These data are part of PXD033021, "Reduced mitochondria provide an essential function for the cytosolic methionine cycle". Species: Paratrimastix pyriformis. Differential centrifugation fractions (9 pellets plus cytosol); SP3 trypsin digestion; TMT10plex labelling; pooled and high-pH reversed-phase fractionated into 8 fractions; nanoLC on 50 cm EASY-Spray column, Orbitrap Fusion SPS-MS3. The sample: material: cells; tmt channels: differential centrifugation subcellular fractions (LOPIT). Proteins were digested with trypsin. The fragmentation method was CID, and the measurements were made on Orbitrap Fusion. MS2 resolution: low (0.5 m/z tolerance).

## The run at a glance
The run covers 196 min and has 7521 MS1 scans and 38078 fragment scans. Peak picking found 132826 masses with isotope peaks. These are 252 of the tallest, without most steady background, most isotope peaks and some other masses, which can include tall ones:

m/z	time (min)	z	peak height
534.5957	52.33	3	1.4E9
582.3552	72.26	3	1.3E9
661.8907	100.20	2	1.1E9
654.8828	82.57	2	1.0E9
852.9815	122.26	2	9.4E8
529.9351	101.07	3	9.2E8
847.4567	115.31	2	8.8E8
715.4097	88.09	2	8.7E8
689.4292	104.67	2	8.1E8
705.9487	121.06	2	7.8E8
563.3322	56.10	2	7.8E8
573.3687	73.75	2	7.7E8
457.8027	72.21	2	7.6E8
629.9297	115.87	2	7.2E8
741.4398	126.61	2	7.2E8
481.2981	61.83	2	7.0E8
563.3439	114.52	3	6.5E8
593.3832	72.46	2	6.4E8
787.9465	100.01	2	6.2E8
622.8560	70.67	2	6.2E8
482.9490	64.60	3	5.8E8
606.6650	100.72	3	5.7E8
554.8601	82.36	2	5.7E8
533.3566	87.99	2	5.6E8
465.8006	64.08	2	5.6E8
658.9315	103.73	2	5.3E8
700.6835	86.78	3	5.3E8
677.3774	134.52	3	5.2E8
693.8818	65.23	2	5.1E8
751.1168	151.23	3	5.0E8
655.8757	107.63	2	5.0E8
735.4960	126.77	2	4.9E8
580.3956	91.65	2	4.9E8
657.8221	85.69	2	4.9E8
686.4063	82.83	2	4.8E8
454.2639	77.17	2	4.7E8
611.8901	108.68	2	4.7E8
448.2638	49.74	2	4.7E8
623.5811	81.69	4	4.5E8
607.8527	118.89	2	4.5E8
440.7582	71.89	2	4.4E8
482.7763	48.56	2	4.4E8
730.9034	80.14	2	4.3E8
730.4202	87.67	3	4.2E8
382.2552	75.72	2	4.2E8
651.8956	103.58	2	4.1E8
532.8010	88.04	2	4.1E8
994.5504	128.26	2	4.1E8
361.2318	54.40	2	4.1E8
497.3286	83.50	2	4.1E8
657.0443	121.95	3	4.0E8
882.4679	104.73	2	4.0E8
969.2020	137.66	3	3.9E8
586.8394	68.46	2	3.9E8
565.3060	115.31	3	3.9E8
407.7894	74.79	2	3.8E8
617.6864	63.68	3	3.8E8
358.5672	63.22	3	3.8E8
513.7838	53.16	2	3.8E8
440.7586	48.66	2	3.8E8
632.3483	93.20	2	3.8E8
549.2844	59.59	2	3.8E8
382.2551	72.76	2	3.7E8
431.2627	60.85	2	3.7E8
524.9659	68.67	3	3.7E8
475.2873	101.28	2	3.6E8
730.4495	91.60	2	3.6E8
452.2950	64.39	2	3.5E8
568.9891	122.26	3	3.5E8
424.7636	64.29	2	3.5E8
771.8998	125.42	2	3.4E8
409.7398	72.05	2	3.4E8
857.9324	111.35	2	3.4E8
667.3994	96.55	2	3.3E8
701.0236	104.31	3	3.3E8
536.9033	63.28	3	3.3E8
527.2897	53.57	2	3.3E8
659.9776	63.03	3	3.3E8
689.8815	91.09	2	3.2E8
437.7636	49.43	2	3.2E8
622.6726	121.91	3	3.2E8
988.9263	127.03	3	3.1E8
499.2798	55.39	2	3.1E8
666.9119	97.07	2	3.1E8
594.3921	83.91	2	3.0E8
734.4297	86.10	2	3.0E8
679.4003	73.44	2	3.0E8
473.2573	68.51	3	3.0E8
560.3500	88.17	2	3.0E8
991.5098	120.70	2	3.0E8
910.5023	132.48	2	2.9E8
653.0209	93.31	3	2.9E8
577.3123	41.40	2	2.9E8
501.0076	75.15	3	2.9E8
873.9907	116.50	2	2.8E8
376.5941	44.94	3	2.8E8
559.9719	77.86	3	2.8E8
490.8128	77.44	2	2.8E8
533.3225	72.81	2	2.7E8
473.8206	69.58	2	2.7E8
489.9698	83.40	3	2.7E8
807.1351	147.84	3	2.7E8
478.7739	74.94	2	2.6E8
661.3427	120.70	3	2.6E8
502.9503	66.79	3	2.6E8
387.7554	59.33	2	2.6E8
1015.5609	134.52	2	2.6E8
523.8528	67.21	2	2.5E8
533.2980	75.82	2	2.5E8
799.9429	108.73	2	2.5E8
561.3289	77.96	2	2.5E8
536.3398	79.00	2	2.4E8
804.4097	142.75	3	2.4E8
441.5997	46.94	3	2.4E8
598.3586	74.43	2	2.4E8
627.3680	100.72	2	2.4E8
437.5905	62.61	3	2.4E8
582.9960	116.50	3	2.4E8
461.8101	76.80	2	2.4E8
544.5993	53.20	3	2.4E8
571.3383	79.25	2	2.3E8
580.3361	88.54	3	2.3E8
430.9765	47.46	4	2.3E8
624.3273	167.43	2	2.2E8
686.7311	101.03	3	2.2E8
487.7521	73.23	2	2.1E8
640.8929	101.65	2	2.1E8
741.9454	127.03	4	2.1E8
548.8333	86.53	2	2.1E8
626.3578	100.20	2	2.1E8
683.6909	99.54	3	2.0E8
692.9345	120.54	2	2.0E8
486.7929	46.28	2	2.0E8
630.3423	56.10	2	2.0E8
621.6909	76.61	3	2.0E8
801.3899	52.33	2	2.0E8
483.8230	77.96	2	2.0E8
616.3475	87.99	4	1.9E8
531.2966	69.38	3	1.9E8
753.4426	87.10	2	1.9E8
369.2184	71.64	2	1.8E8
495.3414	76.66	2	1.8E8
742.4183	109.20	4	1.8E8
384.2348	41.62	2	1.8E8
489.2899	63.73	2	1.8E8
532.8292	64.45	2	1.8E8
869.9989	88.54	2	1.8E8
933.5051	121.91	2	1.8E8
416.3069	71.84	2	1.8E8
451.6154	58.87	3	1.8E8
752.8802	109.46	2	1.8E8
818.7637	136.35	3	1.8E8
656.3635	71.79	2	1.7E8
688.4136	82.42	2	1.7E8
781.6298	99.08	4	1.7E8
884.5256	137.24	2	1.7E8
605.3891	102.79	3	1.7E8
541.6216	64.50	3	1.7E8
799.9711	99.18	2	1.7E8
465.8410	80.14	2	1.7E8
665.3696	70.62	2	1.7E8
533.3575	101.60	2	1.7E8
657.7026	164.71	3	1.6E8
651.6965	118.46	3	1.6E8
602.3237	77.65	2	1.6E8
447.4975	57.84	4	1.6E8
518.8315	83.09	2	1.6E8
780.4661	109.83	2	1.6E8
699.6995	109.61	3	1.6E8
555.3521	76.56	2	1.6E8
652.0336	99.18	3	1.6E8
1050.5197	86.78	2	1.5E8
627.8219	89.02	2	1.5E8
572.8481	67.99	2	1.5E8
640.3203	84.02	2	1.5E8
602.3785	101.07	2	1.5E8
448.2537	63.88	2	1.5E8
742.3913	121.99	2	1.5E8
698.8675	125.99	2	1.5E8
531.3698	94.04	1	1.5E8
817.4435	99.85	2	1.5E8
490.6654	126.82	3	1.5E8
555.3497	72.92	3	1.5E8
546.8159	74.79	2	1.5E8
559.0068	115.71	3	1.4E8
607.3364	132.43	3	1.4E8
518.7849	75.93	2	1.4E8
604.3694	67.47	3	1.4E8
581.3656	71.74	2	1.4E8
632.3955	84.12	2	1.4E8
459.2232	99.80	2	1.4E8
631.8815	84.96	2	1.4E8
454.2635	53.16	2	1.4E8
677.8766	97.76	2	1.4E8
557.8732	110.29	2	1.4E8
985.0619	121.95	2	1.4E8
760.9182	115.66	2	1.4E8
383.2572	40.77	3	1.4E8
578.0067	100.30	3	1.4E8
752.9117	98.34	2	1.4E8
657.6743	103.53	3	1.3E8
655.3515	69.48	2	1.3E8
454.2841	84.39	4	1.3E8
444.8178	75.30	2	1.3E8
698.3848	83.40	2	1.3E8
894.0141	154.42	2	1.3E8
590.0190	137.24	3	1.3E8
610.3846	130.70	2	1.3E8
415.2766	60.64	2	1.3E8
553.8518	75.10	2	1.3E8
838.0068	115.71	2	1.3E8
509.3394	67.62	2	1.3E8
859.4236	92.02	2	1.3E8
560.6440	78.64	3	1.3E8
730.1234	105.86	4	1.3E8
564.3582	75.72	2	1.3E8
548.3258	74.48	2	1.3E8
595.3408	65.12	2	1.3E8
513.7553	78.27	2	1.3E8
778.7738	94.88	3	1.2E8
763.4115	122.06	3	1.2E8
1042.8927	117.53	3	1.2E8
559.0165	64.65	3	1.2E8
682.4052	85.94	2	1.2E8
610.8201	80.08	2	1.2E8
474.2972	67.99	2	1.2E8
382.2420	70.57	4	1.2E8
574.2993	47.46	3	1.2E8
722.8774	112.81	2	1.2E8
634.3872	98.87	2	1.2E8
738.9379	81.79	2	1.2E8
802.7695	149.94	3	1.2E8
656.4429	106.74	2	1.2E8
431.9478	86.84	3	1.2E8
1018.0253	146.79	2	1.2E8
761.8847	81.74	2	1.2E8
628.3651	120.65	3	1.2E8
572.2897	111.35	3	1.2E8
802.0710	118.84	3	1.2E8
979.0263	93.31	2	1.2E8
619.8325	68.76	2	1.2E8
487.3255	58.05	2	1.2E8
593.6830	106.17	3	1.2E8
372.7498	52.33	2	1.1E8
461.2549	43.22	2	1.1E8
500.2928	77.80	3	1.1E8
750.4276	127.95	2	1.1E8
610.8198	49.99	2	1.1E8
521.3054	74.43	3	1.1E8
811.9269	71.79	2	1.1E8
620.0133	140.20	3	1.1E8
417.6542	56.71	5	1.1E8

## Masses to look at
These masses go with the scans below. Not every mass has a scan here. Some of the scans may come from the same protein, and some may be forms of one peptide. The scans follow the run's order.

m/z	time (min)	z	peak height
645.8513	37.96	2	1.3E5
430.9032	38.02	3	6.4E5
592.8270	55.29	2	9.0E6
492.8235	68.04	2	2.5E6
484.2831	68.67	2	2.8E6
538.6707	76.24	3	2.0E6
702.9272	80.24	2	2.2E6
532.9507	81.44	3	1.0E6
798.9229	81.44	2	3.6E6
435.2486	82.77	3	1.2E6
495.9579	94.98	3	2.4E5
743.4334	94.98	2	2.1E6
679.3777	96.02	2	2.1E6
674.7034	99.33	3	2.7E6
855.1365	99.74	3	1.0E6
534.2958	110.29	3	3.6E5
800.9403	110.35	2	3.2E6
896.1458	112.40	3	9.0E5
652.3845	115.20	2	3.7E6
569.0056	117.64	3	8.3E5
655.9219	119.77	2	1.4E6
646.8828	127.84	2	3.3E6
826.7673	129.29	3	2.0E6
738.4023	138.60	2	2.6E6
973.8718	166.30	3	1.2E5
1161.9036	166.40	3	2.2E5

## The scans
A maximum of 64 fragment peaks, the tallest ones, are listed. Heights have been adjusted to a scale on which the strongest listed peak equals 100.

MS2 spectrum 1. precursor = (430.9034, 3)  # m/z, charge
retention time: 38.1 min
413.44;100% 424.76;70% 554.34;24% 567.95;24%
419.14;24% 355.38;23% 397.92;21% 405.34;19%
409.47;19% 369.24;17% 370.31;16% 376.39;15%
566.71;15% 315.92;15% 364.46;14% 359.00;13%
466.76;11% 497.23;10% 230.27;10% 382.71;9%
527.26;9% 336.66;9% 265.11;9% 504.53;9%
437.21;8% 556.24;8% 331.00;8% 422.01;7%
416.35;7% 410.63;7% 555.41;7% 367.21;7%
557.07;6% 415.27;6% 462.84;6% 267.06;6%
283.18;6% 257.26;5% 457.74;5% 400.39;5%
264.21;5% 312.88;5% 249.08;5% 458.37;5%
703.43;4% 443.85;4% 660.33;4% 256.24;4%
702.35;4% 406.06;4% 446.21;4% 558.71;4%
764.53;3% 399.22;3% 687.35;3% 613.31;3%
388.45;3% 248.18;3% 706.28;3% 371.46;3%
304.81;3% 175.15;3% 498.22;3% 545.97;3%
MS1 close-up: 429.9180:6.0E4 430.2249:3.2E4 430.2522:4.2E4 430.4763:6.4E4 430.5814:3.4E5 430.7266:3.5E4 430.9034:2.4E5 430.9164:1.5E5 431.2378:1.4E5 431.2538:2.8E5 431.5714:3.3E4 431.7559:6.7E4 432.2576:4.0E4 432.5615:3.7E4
Putative peptide: (tmt)-HC(cam)PLGPQPR [0.95]
Explained peaks: y1 175.15 | b1 367.21 | b4++ 369.24 | y7++ 382.71 | b5++ 397.92 | parent-H2O+++ 424.76 | b6-H2O++ 437.21 | y8++ 462.84 | y4 497.23 | y4 isotope 498.22 | b2 527.26 | y5 554.34 | y5 isotope 555.41 | y7 764.53

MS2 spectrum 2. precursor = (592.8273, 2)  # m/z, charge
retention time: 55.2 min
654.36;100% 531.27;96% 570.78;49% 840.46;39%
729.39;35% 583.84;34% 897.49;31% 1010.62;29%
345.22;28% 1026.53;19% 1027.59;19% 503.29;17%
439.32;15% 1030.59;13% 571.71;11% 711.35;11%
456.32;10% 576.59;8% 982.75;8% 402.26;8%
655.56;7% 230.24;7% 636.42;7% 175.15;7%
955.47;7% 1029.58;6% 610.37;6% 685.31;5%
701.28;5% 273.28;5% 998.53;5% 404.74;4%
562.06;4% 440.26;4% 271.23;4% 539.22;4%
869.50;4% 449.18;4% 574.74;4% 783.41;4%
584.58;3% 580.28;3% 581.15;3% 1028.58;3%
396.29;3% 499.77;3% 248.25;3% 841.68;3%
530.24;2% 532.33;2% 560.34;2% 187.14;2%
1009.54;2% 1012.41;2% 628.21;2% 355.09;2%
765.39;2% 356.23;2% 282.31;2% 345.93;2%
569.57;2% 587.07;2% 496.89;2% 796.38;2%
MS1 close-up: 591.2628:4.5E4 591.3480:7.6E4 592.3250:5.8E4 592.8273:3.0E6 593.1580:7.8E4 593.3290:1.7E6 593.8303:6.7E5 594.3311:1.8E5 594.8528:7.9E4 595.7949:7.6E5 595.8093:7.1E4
Putative peptide: (tmt)-DGEPTPAIR [0.99]
Explained peaks: y1 175.15 | y2-NH3 271.23 | b1 345.22 | b2 402.26 | y4-NH3 439.32 | y4-NH3 isotope 440.26 | y4 456.32 | a3 503.29 | b3 531.27 | b3 isotope 532.33 | parent-H2O++ 583.84 | b4-H2O 610.37 | b4 628.21 | y6-H2O 636.42 | y6 654.36 | y6 isotope 655.56 | b5-H2O 711.35 | b5 729.39 | y7-H2O 765.39 | y7 783.41 | y8 840.46 | a7 869.50 | b7 897.49 | b8 1010.62

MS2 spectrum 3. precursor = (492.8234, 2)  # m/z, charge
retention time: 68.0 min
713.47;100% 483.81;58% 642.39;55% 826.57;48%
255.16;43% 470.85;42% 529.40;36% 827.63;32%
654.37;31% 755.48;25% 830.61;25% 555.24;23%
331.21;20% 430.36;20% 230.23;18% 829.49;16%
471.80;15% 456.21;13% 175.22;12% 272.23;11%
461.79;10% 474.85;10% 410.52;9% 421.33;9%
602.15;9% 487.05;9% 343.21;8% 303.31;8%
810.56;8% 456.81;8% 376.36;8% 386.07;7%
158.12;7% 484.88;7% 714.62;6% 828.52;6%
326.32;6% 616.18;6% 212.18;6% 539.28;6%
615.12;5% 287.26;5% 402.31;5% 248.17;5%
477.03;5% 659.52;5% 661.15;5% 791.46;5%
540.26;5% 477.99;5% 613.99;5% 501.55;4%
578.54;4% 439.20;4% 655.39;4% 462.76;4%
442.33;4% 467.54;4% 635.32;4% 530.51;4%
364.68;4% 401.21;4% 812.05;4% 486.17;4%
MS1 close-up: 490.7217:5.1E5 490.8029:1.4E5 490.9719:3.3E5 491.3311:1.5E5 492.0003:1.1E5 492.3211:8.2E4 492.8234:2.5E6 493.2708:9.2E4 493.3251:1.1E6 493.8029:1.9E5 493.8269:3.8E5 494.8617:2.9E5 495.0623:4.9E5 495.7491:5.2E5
Putative peptide: (tmt)-TVVLAPR [0.99]
Explained peaks: y1-NH3 158.12 | y1 175.22 | y2-NH3 255.16 | y2 272.23 | a1 303.31 | b1 331.21 | y3 343.21 | a2 402.31 | b2 430.36 | y4-NH3 439.20 | y4 456.21 | parent-H2O++ 483.81 | b3 529.40 | b3 isotope 530.51 | y5 555.24 | b4 642.39 | y6 654.37 | y6 isotope 655.39 | b5 713.47 | b5 isotope 714.62 | b6 810.56

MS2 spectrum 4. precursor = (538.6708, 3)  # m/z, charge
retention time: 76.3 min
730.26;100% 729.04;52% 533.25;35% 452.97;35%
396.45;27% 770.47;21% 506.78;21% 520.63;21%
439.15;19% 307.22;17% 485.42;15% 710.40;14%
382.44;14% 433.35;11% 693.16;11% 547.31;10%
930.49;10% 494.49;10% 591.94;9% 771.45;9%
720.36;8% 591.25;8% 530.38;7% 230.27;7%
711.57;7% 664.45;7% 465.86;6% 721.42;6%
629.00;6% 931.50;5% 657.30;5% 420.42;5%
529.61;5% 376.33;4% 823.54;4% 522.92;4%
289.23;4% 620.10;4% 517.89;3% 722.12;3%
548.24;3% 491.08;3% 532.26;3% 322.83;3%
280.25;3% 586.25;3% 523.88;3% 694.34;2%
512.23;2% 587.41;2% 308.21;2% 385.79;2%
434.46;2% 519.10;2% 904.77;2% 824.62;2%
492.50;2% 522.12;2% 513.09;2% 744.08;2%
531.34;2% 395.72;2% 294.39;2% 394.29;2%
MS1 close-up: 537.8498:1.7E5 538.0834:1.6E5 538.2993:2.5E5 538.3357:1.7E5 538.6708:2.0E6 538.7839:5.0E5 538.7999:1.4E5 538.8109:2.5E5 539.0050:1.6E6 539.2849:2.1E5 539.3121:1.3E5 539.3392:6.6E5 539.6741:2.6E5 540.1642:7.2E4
Putative peptide: (tmt)-K(tmt)GFLYNGK(tmt) [0.99]
Explained peaks: y1 376.33 | b3++ 396.45 | y2 433.35 | y2 isotope 434.46 | b4++ 452.97 | y3 547.31 | y3 isotope 548.24 | b6++ 591.25 | b7++ 620.10 | y4 710.40 | y4 isotope 711.57 | y5 823.54 | y5 isotope 824.62 | b4 904.77

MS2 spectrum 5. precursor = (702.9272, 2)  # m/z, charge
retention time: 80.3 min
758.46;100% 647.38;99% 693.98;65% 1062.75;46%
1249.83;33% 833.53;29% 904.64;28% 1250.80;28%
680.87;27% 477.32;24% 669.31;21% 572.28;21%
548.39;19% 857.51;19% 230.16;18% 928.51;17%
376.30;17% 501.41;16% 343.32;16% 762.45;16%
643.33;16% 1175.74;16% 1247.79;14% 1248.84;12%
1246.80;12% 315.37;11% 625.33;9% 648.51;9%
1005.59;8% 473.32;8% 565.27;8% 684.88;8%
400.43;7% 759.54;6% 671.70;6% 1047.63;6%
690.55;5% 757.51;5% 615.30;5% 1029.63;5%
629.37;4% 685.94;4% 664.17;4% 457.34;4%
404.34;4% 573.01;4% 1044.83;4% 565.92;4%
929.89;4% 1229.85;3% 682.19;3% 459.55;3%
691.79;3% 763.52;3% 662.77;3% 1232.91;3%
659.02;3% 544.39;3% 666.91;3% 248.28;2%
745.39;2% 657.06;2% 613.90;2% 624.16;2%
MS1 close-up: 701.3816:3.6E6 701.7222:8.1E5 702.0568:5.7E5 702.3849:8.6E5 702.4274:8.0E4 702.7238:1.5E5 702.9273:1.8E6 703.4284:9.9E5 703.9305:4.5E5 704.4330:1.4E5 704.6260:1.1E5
Putative peptide: (tmt)-LGTAADVATK(tmt) [0.99]
Explained peaks: a1 315.37 | b1 343.32 | y1 376.30 | b2 400.43 | a3 473.32 | y2 477.32 | b3 501.41 | a4 544.39 | y3 548.39 | b4 572.28 | b5-H2O 625.33 | y4-H2O 629.37 | b5 643.33 | y4 647.38 | y4 isotope 648.51 | parent-H2O++ 693.98 | y5-NH3 745.39 | b6 758.46 | b6 isotope 759.54 | y5 762.45 | y5 isotope 763.52 | y6 833.53 | b7 857.51 | y7 904.64 | b8 928.51 | y8 1005.59 | b9 1029.63 | y9 1062.75

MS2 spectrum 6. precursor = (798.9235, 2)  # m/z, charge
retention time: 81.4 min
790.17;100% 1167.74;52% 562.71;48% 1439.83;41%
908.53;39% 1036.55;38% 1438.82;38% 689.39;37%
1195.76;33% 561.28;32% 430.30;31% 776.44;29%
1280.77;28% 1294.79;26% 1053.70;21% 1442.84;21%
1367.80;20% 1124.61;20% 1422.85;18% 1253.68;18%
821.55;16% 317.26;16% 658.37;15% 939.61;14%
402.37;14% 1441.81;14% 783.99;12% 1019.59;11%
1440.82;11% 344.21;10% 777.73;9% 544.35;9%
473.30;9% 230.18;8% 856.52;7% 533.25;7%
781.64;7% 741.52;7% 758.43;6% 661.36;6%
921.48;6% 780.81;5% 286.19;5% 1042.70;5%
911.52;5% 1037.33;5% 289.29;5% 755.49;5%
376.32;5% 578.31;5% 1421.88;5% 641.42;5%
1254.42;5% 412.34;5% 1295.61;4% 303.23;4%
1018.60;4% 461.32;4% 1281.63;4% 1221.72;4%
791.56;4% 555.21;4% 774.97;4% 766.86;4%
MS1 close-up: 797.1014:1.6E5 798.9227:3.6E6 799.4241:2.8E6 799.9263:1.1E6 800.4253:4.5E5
Putative peptide: (tmt)-SLMQSYNAAVQR [0.99]
Explained peaks: y2-NH3 286.19 | a1 289.29 | y2 303.23 | b1 317.26 | y3 or a2 402.37 | b2-H2O 412.34 | b2 430.30 | y4 473.30 | a3 533.25 | y5 544.35 | b3 561.28 | y6 658.37 | a4 661.36 | b4 689.39 | b5-H2O 758.43 | b5 776.44 | parent-H2O++ 790.17 | y7 821.55 | y8 908.53 | a6 911.52 | b6-H2O 921.48 | b6 939.61 | y9-H2O 1018.60 | y9-NH3 1019.59 | y9 1036.55 | b7 1053.70 | b8 1124.61 | y10 1167.74 | b9 1195.76 | y11 1280.77 | y11 isotope 1281.63 | b10 1294.79 | b10 isotope 1295.61 | b11 1422.85

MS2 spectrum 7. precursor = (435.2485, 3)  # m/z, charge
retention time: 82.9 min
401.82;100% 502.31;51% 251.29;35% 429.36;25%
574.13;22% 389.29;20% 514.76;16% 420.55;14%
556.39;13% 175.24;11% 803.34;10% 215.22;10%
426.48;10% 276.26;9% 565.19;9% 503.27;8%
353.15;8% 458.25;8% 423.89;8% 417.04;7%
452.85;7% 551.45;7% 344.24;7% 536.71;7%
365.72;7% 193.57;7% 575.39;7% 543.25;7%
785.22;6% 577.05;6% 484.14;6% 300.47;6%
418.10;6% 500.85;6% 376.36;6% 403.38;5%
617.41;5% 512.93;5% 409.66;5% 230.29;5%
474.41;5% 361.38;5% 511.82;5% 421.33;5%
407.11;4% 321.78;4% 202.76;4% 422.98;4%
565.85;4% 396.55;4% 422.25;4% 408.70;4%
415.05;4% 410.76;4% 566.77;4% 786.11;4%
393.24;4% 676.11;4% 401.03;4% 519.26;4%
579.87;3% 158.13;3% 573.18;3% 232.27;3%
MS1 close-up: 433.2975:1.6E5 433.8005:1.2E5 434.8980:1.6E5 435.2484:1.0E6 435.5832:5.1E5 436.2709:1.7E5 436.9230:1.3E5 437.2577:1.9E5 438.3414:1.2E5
Putative peptide: (tmt)-RDWDLLTR [0.99]
Explained peaks: y1 175.24 | b2++ 251.29 | y2 276.26 | y3 389.29 | b4++ 401.82 | parent-H2O+++ 429.36 | b5++ 458.25 | y4 502.31 | y4 isotope 503.27 | b6++ 514.76 | b7-H2O++ 556.39 | b7++ 565.19 | y5 617.41 | y6 803.34

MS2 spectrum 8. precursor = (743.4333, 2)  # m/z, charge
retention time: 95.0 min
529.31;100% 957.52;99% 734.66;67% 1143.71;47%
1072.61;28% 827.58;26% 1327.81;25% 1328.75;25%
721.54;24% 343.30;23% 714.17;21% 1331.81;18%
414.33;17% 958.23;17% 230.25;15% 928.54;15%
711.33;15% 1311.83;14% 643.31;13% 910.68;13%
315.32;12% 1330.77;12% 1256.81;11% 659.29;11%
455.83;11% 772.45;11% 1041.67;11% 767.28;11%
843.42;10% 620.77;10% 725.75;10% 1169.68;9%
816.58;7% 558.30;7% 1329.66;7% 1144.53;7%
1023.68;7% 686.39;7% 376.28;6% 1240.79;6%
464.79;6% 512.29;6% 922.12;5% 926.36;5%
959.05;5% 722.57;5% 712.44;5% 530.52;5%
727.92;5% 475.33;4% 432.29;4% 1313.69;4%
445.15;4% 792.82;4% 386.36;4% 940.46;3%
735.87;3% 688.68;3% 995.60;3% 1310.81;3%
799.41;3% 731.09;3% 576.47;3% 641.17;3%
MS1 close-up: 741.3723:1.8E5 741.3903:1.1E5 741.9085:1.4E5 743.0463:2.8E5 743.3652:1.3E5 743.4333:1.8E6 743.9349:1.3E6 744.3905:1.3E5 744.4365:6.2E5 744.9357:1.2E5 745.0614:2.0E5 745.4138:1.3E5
Putative peptide: (tmt)-LADNALTLQAAR [0.99]
Explained peaks: a1 315.32 | b1 343.30 | a2 386.36 | b2 414.33 | y4 445.15 | b3 529.31 | y5 558.30 | b4 643.31 | y6 659.29 | a5 686.39 | b5 714.17 | parent-H2O++ 734.66 | y7 772.45 | a6 799.41 | b6 827.58 | y8 843.42 | b7-H2O 910.68 | b7 928.54 | y9-NH3 940.46 | y9 957.52 | b8-H2O 1023.68 | b8 1041.67 | y10 1072.61 | y11 1143.71 | y11 isotope 1144.53 | b9 1169.68 | b10 1240.79 | b11 1311.83

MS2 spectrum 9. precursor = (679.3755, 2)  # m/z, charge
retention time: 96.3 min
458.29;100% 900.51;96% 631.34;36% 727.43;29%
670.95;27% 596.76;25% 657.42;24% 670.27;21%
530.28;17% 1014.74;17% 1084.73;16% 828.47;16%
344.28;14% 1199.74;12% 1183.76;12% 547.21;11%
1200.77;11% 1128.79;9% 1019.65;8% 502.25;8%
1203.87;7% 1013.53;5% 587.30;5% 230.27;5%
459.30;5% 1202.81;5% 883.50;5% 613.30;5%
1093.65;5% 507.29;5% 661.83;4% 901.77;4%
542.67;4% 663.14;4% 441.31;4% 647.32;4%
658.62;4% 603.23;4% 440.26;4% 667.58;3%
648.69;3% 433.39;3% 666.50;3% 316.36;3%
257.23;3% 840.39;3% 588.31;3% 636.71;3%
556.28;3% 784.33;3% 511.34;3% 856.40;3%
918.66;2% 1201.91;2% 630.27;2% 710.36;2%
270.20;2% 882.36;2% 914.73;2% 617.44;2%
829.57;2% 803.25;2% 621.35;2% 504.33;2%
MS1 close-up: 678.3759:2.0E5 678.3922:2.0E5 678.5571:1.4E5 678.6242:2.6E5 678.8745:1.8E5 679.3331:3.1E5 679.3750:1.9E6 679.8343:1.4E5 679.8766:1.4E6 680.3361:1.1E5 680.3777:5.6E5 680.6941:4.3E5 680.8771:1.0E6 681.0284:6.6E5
Putative peptide: (tmt)-NWTPGDLAVR [0.99]
Explained peaks: y2-NH3 257.23 | b1 344.28 | y4-H2O 440.26 | y4-NH3 441.31 | y4 458.29 | y4 isotope 459.30 | a2 502.25 | b2 530.28 | y5-NH3 556.28 | b3 631.34 | parent-H2O++ 670.27 | y7 727.43 | y8 828.47 | y8 isotope 829.57 | b6-H2O 882.36 | b6-NH3 883.50 | b6 900.51 | b7 1013.53 | y9 1014.74 | b8 1084.73 | b9 1183.76

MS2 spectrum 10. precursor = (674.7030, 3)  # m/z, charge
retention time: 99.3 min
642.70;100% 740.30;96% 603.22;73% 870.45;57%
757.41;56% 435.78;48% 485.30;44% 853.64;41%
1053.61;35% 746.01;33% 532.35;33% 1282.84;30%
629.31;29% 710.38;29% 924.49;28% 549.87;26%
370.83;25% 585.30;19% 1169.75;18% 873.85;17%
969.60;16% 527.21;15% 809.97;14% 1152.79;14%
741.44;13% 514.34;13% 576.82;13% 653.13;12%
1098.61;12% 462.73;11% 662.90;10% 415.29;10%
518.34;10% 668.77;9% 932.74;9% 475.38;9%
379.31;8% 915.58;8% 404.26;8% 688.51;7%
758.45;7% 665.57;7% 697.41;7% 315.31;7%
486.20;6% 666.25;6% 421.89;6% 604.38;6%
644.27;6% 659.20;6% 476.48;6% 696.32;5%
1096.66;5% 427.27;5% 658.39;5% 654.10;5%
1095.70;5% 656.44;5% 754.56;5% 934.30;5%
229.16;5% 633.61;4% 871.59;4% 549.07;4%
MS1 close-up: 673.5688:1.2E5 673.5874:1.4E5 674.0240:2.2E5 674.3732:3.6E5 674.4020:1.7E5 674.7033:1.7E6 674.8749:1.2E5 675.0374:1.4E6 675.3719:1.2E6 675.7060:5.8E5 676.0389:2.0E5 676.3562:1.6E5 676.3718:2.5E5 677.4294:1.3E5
Putative peptide: (tmt)-GQVDQLVEALHAQQTR [0.99]
Explained peaks: y6++ 370.83 | y3 404.26 | b2 415.29 | y7++ 427.27 | b6++ 435.78 | y8++ 462.73 | b7++ 485.30 | b3 514.34 | y9-H2O++ 518.34 | y9++ 527.21 | y4 532.35 | b8++ 549.87 | b9++ or y5-H2O 585.30 | y5 603.22 | y5 isotope 604.38 | b4 629.31 | parent-H2O+++ 668.77 | y12-H2O++ 688.51 | y12++ 697.41 | b11++ 710.38 | y6 740.30 | y6 isotope 741.44 | b12++ 746.01 | b5 757.41 | b5 isotope 758.45 | b13++ 809.97 | y7 853.64 | b6 870.45 | b6 isotope 871.59 | b14++ 873.85 | b15-H2O++ 915.58 | y8 or b15++ 924.49 | b7 969.60 | y9 1053.61 | b8 1098.61 | y10 1152.79 | b9 1169.75 | b10 1282.84

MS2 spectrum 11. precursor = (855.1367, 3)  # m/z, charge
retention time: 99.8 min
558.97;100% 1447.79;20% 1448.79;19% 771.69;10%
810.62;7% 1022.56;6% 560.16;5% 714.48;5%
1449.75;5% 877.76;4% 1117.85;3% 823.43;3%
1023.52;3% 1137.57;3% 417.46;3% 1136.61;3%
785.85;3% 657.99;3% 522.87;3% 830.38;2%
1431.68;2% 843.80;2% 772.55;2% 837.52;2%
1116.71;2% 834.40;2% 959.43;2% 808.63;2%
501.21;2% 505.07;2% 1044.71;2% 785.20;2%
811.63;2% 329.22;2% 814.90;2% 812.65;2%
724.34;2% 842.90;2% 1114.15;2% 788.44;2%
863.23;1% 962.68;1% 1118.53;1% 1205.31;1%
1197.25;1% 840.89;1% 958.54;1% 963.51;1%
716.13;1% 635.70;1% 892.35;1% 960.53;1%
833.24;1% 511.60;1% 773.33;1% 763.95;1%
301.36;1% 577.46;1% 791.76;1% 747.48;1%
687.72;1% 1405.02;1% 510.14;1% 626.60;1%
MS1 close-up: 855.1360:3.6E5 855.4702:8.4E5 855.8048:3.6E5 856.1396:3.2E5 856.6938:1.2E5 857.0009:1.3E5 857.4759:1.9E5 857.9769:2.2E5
Putative peptide: (tmt)-VFK(tmt)PADPTLNPDGSVTQYR [0.98]
Explained peaks: b3++ 417.46 | b6++ 558.97 | b8++ 657.99 | b9++ 714.48 | b10++ 771.69 | y7 810.62 | y7 isotope 811.63 | b12++ 877.76 | y9 1022.56 | y9 isotope 1023.52 | b6 1116.71 | y10 1136.61 | y13 1447.79 | y13 isotope 1448.79

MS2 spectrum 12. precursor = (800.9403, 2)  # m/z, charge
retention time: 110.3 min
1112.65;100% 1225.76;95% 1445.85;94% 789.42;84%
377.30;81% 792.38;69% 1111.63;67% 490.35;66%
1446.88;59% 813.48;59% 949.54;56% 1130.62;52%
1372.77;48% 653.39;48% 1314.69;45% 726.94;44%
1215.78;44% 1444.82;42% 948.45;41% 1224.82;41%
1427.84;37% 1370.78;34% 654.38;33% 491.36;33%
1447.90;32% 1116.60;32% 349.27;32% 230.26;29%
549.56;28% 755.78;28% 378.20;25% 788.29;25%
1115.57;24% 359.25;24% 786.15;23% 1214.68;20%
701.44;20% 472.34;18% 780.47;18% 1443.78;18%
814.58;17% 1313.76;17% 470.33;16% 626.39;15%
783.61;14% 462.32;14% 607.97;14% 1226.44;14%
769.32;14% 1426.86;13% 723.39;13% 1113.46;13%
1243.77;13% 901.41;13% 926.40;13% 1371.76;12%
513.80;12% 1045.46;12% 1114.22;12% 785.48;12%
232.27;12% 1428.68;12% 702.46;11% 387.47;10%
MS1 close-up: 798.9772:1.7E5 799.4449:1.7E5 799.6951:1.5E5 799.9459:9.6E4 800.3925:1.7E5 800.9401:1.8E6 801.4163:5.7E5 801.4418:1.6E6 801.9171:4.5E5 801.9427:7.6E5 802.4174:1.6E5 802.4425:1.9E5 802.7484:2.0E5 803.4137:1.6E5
Putative peptide: (tmt)-FLYC(cam)SGSAVVIR [0.99]
Explained peaks: a1 349.27 | b1 377.30 | b1 isotope 378.20 | y3 387.47 | a2 462.32 | b2-H2O 472.34 | b2 490.35 | y6-H2O 626.39 | b3 653.39 | y7 701.44 | y7 isotope 702.46 | a4 785.48 | parent-H2O++ 792.38 | b4 813.48 | b4 isotope 814.58 | y9 948.45 | y10 1111.63 | b8 1115.57 | b9 1214.68 | y11 1224.82 | b10 1313.76 | b11 1426.86

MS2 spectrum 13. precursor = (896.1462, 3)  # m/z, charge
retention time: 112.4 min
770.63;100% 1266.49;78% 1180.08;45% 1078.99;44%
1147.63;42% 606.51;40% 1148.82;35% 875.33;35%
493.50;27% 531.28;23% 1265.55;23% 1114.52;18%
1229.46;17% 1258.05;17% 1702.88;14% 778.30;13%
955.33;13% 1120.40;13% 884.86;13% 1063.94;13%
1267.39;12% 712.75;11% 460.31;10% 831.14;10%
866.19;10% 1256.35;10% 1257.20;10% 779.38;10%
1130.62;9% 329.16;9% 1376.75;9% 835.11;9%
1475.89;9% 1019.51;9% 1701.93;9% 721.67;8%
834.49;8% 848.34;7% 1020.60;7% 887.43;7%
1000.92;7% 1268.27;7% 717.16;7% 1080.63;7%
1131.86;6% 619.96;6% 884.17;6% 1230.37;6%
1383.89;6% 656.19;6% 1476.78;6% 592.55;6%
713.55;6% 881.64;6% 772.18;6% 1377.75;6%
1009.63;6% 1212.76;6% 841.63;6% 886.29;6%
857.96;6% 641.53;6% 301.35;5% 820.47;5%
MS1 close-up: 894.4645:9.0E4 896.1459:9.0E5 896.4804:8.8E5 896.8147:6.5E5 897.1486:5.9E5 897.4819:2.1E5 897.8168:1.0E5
Putative peptide: (tmt)-VMAPK(tmt)PEVNDQQLGC(cam)LWSR [0.99]
Explained peaks: a1 301.35 | b1 329.16 | b2 460.31 | b5++ 493.50 | b3 531.28 | b7++ 606.51 | b8++ 656.19 | b9++ 712.75 | b10++ 770.63 | y6 778.30 | b11++ 834.49 | b13++ 955.33 | y8 1019.51 | y8 isotope 1020.60 | b15++ 1063.94 | y16++ 1078.99 | y17++ 1114.52 | b16++ 1120.40 | y9-NH3 1130.62 | y9 1147.63 | y9 isotope 1148.82 | y18++ 1180.08 | y11 1376.75 | y11 isotope 1377.75 | y12 1475.89 | y12 isotope 1476.78 | y14 1701.93

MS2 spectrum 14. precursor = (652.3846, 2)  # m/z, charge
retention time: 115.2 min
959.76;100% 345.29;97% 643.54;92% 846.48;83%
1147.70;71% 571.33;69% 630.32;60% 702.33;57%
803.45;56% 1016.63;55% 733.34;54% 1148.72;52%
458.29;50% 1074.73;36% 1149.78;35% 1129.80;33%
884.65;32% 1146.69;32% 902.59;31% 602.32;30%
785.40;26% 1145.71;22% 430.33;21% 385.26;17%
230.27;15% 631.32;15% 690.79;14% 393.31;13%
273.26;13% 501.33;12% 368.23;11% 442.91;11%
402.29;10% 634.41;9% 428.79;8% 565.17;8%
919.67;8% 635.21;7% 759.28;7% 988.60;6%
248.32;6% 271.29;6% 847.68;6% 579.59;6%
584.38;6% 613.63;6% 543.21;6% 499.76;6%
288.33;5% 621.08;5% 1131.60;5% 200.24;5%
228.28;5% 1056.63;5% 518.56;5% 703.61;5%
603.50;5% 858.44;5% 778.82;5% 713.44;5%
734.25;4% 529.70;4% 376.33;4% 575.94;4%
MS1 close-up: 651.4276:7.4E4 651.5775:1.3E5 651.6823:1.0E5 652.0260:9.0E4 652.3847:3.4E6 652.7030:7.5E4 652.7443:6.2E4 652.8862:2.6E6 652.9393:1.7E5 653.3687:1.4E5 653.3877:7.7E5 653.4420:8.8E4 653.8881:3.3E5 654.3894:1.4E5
Putative peptide: (tmt)-DILMTVNLR [0.99]
Explained peaks: y2-NH3 271.29 | y2 288.33 | b1 345.29 | y3-NH3 385.26 | y3 402.29 | a2 430.33 | b2 458.29 | y4 501.33 | b3 571.33 | y5-H2O 584.38 | y5 602.32 | y5 isotope 603.50 | parent-H2O++ 643.54 | b4 702.33 | y6 733.34 | y6 isotope 734.25 | b5-H2O 785.40 | b5 803.45 | y7 846.48 | b6 902.59 | y8 959.76 | a7 988.60 | b7 1016.63 | b8 1129.80

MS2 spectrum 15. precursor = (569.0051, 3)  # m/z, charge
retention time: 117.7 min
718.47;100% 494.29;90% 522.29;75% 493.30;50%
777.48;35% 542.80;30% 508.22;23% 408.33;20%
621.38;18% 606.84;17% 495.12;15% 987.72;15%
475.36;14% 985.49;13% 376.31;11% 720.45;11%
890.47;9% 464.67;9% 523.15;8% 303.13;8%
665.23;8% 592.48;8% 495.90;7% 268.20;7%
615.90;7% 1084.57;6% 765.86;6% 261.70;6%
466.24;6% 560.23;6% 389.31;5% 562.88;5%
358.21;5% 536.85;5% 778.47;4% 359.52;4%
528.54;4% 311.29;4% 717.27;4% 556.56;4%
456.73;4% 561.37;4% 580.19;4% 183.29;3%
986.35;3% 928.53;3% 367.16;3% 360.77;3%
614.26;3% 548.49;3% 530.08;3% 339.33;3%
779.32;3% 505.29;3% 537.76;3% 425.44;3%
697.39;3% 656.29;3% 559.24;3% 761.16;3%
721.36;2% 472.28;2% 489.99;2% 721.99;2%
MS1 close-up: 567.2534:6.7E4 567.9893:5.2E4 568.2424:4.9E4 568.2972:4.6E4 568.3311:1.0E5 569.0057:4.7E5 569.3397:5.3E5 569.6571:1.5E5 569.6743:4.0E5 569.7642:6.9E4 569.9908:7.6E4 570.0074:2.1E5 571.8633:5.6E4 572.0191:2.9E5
Putative peptide: (tmt)-DYPLPLGVVPHLR [0.99]
Explained peaks: y4++ 261.70 | b3++ 303.13 | y6++ 360.77 | y7++ 389.31 | b5++ or y3-NH3 408.33 | b6++ 464.67 | b7++ 493.30 | y9++ 494.29 | y4-NH3 505.29 | b2 508.22 | y4 522.29 | y4 isotope 523.15 | b8++ 542.80 | b9++ 592.48 | y5 621.38 | b4 718.47 | y6 720.45 | y6 isotope 721.36 | y7 777.48 | y7 isotope 778.47 | y8 890.47 | b6 928.53 | b7 985.49 | b7 isotope 986.35 | y9 987.72 | b8 1084.57

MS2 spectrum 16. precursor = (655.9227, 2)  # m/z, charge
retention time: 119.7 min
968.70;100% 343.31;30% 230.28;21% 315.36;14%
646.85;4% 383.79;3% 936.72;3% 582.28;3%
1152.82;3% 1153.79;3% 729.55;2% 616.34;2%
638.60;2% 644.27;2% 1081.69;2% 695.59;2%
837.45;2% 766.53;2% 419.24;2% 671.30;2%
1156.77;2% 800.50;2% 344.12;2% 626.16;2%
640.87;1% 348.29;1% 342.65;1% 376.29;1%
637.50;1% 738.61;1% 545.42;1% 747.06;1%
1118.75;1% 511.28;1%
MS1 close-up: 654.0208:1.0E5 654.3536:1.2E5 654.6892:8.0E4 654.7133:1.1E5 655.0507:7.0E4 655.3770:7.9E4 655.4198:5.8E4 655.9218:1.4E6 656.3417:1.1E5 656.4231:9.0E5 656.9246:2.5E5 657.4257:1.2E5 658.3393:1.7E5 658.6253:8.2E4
Putative peptide: (tmt)-IPAALAAVSIR [0.99]
Explained peaks: a1 315.36 | b1 343.31 | b4 582.28 | y6 616.34 | parent-H2O++ 646.85 | b5 695.59 | y7 729.55 | b6 766.53 | b7 837.45 | b8 936.72 | y10 968.70

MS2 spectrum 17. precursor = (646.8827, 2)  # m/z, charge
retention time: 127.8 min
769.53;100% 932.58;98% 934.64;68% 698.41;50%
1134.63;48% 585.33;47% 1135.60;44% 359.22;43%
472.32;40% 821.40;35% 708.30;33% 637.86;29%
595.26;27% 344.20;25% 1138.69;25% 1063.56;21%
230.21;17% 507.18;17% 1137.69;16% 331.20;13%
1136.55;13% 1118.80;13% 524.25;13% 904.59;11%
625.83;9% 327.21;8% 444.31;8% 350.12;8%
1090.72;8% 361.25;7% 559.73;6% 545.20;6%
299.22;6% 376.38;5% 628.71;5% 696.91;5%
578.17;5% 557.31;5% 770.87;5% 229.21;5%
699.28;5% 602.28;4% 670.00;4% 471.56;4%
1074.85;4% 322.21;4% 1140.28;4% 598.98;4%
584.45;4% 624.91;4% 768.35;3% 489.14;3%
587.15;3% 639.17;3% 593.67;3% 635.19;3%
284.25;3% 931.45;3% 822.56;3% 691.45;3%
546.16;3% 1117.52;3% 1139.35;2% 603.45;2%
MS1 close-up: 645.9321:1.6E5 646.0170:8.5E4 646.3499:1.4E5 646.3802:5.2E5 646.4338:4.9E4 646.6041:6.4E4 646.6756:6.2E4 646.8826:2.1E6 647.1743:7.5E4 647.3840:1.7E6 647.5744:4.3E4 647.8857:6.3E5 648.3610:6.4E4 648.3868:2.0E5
Putative peptide: (tmt)-ELILAYWR [0.99]
Explained peaks: a1 331.20 | y2-NH3 344.20 | b1 359.22 | y2 361.25 | a2 444.31 | b2 472.32 | y3-NH3 507.18 | y3 524.25 | a3 557.31 | b3 585.33 | y4 595.26 | parent-H2O++ 637.86 | b4 698.41 | b4 isotope 699.28 | y5 708.30 | b5 769.53 | y6 821.40 | y6 isotope 822.56 | a6 904.59 | b6 932.58 | y7 934.64 | a7 1090.72 | b7 1118.80

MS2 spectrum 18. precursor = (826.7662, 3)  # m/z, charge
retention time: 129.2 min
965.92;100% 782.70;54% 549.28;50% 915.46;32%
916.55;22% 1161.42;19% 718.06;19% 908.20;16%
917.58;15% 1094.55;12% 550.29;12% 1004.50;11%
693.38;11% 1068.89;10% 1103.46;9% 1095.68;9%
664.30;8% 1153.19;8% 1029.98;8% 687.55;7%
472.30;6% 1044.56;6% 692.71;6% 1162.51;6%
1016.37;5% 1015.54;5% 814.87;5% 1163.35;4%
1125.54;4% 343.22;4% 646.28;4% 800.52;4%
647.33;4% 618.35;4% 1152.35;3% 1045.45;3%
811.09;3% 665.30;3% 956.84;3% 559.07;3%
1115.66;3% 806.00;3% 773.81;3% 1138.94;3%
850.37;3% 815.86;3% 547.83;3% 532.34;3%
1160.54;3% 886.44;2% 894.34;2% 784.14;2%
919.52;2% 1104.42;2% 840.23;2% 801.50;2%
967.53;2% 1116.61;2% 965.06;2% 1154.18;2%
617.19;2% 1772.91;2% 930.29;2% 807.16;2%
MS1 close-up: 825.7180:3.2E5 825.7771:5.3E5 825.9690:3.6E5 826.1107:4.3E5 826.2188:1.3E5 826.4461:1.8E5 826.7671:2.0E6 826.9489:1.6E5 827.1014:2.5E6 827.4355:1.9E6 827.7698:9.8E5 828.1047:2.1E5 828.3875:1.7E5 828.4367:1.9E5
Putative peptide: (tmt)-LESQLDEAIRPFGEN(deam)GAFVR [0.95]
Explained peaks: b1 343.22 | b2 472.30 | y5-NH3 532.34 | y10++ 547.83 | y5 549.28 | y5 isotope 550.29 | y6-H2O 646.28 | y6 664.30 | y6 isotope 665.30 | b10++ 693.38 | y13++ 718.06 | y14++ 782.70 | b5 800.52 | b5 isotope 801.50 | b12-H2O++ 806.00 | b12++ 814.87 | y8 850.37 | b14++ 908.20 | b6 915.46 | b6 isotope 916.55 | b15++ 965.92 | y18++ 1004.50 | b17++ 1029.98 | b7 1044.56 | b7 isotope 1045.45 | y19++ 1068.89 | y10 1094.55 | y10 isotope 1095.68 | b18++ 1103.46 | b8 1115.66 | b8 isotope 1116.61

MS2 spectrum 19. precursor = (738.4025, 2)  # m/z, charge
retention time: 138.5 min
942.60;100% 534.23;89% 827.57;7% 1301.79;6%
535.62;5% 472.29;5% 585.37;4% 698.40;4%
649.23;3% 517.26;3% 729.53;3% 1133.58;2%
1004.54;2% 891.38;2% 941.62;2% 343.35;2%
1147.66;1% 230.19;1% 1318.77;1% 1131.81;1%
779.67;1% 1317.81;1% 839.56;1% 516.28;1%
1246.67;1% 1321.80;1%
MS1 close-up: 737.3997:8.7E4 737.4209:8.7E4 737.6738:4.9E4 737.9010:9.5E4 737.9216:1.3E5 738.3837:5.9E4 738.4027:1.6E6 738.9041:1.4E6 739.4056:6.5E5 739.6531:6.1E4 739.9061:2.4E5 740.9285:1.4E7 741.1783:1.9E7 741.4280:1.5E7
Putative peptide: (tmt)-LEILEDPFDR [0.99]
Explained peaks: b2 472.29 | y4-NH3 517.26 | y4 534.23 | b3 585.37 | y5 649.23 | b4 698.40 | parent-H2O++ 729.53 | b5 827.57 | b6 942.60 | y8 1004.54 | y9 1133.58 | b9 1301.79

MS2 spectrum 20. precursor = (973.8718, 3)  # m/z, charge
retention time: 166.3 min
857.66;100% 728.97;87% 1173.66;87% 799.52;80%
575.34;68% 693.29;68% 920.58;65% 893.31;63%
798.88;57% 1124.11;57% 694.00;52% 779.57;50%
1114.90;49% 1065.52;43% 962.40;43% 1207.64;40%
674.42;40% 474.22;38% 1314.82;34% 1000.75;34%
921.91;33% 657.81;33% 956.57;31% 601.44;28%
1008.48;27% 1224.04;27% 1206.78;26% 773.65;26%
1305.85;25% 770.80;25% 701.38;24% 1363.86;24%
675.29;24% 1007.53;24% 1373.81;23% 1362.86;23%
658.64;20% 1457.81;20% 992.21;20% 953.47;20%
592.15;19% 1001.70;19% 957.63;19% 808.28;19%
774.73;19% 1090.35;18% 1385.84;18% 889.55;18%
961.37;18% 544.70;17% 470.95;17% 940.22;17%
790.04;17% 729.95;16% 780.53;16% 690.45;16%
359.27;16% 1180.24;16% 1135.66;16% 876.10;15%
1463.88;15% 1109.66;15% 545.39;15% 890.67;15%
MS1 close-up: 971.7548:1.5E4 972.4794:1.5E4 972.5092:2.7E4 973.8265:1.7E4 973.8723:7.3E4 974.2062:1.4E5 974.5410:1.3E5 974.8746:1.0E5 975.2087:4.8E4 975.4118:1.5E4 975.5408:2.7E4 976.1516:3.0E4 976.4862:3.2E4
Putative peptide: (tmt)-VAAATSTQELLAATGVAQSFVVTDALR [0.99]
Explained peaks: y3 359.27 | y4 474.22 | y5 575.34 | y6 674.42 | b13++ 728.97 | b14++ 779.57 | b15-H2O++ 798.88 | b15++ 808.28 | b16++ 857.66 | b17++ 893.31 | y8 920.58 | b19++ 1000.75 | y9 1007.53 | b21-H2O++ 1114.90 | b21++ 1124.11 | y10 1135.66 | y11 1206.78 | b23++ 1224.04 | y12 1305.85 | b11 1314.82 | y13 1362.86 | y13 isotope 1363.86 | b12 1385.84 | y14 1463.88

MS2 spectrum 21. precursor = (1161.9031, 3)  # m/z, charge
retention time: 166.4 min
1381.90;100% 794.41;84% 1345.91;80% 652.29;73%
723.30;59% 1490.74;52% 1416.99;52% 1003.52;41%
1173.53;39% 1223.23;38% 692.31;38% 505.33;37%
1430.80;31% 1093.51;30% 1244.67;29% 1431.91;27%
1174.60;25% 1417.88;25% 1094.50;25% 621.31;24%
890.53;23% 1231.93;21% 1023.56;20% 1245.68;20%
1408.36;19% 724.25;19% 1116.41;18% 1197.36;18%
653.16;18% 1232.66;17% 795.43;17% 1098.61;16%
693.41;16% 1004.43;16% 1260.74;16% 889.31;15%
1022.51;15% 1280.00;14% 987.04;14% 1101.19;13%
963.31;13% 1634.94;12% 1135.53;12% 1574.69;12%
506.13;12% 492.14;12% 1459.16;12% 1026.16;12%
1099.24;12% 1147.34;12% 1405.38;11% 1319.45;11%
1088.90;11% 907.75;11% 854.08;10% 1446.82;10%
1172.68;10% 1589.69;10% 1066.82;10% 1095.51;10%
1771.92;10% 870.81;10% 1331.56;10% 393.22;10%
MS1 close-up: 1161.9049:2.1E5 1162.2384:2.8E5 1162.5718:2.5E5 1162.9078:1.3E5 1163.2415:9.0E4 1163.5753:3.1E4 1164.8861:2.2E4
Putative peptide: (tmt)-YVEAPTLGLAGEDEDEDDLEADIAAFEK(tmt) [0.99]
Explained peaks: b1 393.22 | b2 492.14 | y2 505.33 | b3 621.31 | y3 652.29 | y3 isotope 653.16 | b4 692.31 | b4 isotope 693.41 | y4 723.30 | y4 isotope 724.25 | y5 794.41 | y5 isotope 795.43 | b6 890.53 | b7 1003.52 | b7 isotope 1004.43 | y7 1022.51 | y8 1093.51 | y8 isotope 1094.50 | b9 1173.53 | b9 isotope 1174.60 | b21++ or y21-H2O++ 1231.93 | b10 1244.67 | b10 isotope 1245.68 | b22-H2O++ 1280.00 | b23++ 1345.91 | b25++ 1416.99 | b12 1430.80 | b12 isotope 1431.91

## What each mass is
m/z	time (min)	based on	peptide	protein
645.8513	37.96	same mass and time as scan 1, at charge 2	(tmt)-HC(cam)PLGPQPR	FMP27/BLTP2/Hobbit GFWDK motif-containing RBG unit domain-containing protein (A0ABQ8UFG2)
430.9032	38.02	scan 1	(tmt)-HC(cam)PLGPQPR	FMP27/BLTP2/Hobbit GFWDK motif-containing RBG unit domain-containing protein (A0ABQ8UFG2)
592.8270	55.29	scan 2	(tmt)-DGEPTPAIR	Cell division cycle protein 123 (A0ABQ8UIP7)
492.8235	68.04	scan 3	(tmt)-TVVLAPR	FMP27/BLTP2/Hobbit GFWDK motif-containing RBG unit domain-containing protein (A0ABQ8UFG2)
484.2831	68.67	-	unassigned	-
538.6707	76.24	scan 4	(tmt)-K(tmt)GFLYNGK(tmt)	66 kDa stress protein (A0ABQ8UDW7)
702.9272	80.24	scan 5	(tmt)-LGTAADVATK(tmt)	UvrD-like helicase ATP-binding domain-containing protein (A0ABQ8UM44)
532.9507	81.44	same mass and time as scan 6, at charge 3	(tmt)-SLMQSYNAAVQR	Cell division cycle protein 123 (A0ABQ8UIP7)
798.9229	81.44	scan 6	(tmt)-SLMQSYNAAVQR	Cell division cycle protein 123 (A0ABQ8UIP7)
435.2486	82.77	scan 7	(tmt)-RDWDLLTR	Cell division cycle protein 123 (A0ABQ8UIP7)
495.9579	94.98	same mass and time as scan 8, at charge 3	(tmt)-LADNALTLQAAR	FMP27/BLTP2/Hobbit GFWDK motif-containing RBG unit domain-containing protein (A0ABQ8UFG2)
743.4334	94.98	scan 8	(tmt)-LADNALTLQAAR	FMP27/BLTP2/Hobbit GFWDK motif-containing RBG unit domain-containing protein (A0ABQ8UFG2)
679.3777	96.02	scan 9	(tmt)-NWTPGDLAVR	FMP27/BLTP2/Hobbit GFWDK motif-containing RBG unit domain-containing protein (A0ABQ8UFG2)
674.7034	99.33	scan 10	(tmt)-GQVDQLVEALHAQQTR	FMP27/BLTP2/Hobbit GFWDK motif-containing RBG unit domain-containing protein (A0ABQ8UFG2)
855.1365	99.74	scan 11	(tmt)-VFK(tmt)PADPTLNPDGSVTQYR	UvrD-like helicase ATP-binding domain-containing protein (A0ABQ8UM44)
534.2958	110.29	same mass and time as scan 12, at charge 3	(tmt)-FLYC(cam)SGSAVVIR	66 kDa stress protein (A0ABQ8UDW7)
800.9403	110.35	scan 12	(tmt)-FLYC(cam)SGSAVVIR	66 kDa stress protein (A0ABQ8UDW7)
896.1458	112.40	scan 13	(tmt)-VMAPK(tmt)PEVNDQQLGC(cam)LWSR	66 kDa stress protein (A0ABQ8UDW7)
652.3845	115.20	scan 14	(tmt)-DILMTVNLR	66 kDa stress protein (A0ABQ8UDW7)
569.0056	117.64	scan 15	(tmt)-DYPLPLGVVPHLR	FMP27/BLTP2/Hobbit GFWDK motif-containing RBG unit domain-containing protein (A0ABQ8UFG2)
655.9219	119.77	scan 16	(tmt)-IPAALAAVSIR	FMP27/BLTP2/Hobbit GFWDK motif-containing RBG unit domain-containing protein (A0ABQ8UFG2)
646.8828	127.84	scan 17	(tmt)-ELILAYWR	Cell division cycle protein 123 (A0ABQ8UIP7)
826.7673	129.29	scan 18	(tmt)-LESQLDEAIRPFGEN(deam)GAFVR	Cell division cycle protein 123 (A0ABQ8UIP7)
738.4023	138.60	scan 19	(tmt)-LEILEDPFDR	FMP27/BLTP2/Hobbit GFWDK motif-containing RBG unit domain-containing protein (A0ABQ8UFG2)
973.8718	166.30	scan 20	(tmt)-VAAATSTQELLAATGVAQSFVVTDALR	UvrD-like helicase ATP-binding domain-containing protein (A0ABQ8UM44)
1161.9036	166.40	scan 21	(tmt)-YVEAPTLGLAGEDEDEDDLEADIAAFEK(tmt)	UvrD-like helicase ATP-binding domain-containing protein (A0ABQ8UM44)

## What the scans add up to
- Scans 1, 3, 8, 9, 10, 15, 16 and 19: 8 peptides of FMP27/BLTP2/Hobbit GFWDK motif-containing RBG unit domain-containing protein (PAPYR_8080, A0ABQ8UFG2). These scans cover residues 513-523, 1210-1219, 1411-1423, 1591-1602, 1623-1631, 2590-2596, 2677-2692 and 2792-2801 of its 3134 residues.
- Scans 2, 6, 7, 17 and 18: 5 peptides of Cell division cycle protein 123 (PAPYR_4889, A0ABQ8UIP7). These scans cover residues 66-85, 93-101, 103-114, 227-234 and 282-289 of its 401 residues.
- Scans 4, 12, 13 and 14: 4 peptides of 66 kDa stress protein (PAPYR_7078, A0ABQ8UDW7). These scans cover residues 31-42, 213-220 and 274-301 of its 651 residues.
- Scans 5, 11, 20 and 21: 4 peptides of UvrD-like helicase ATP-binding domain-containing protein (PAPYR_3651, A0ABQ8UM44). These scans cover residues 197-215, 232-258, 765-792 and 1297-1306 of its 2798 residues.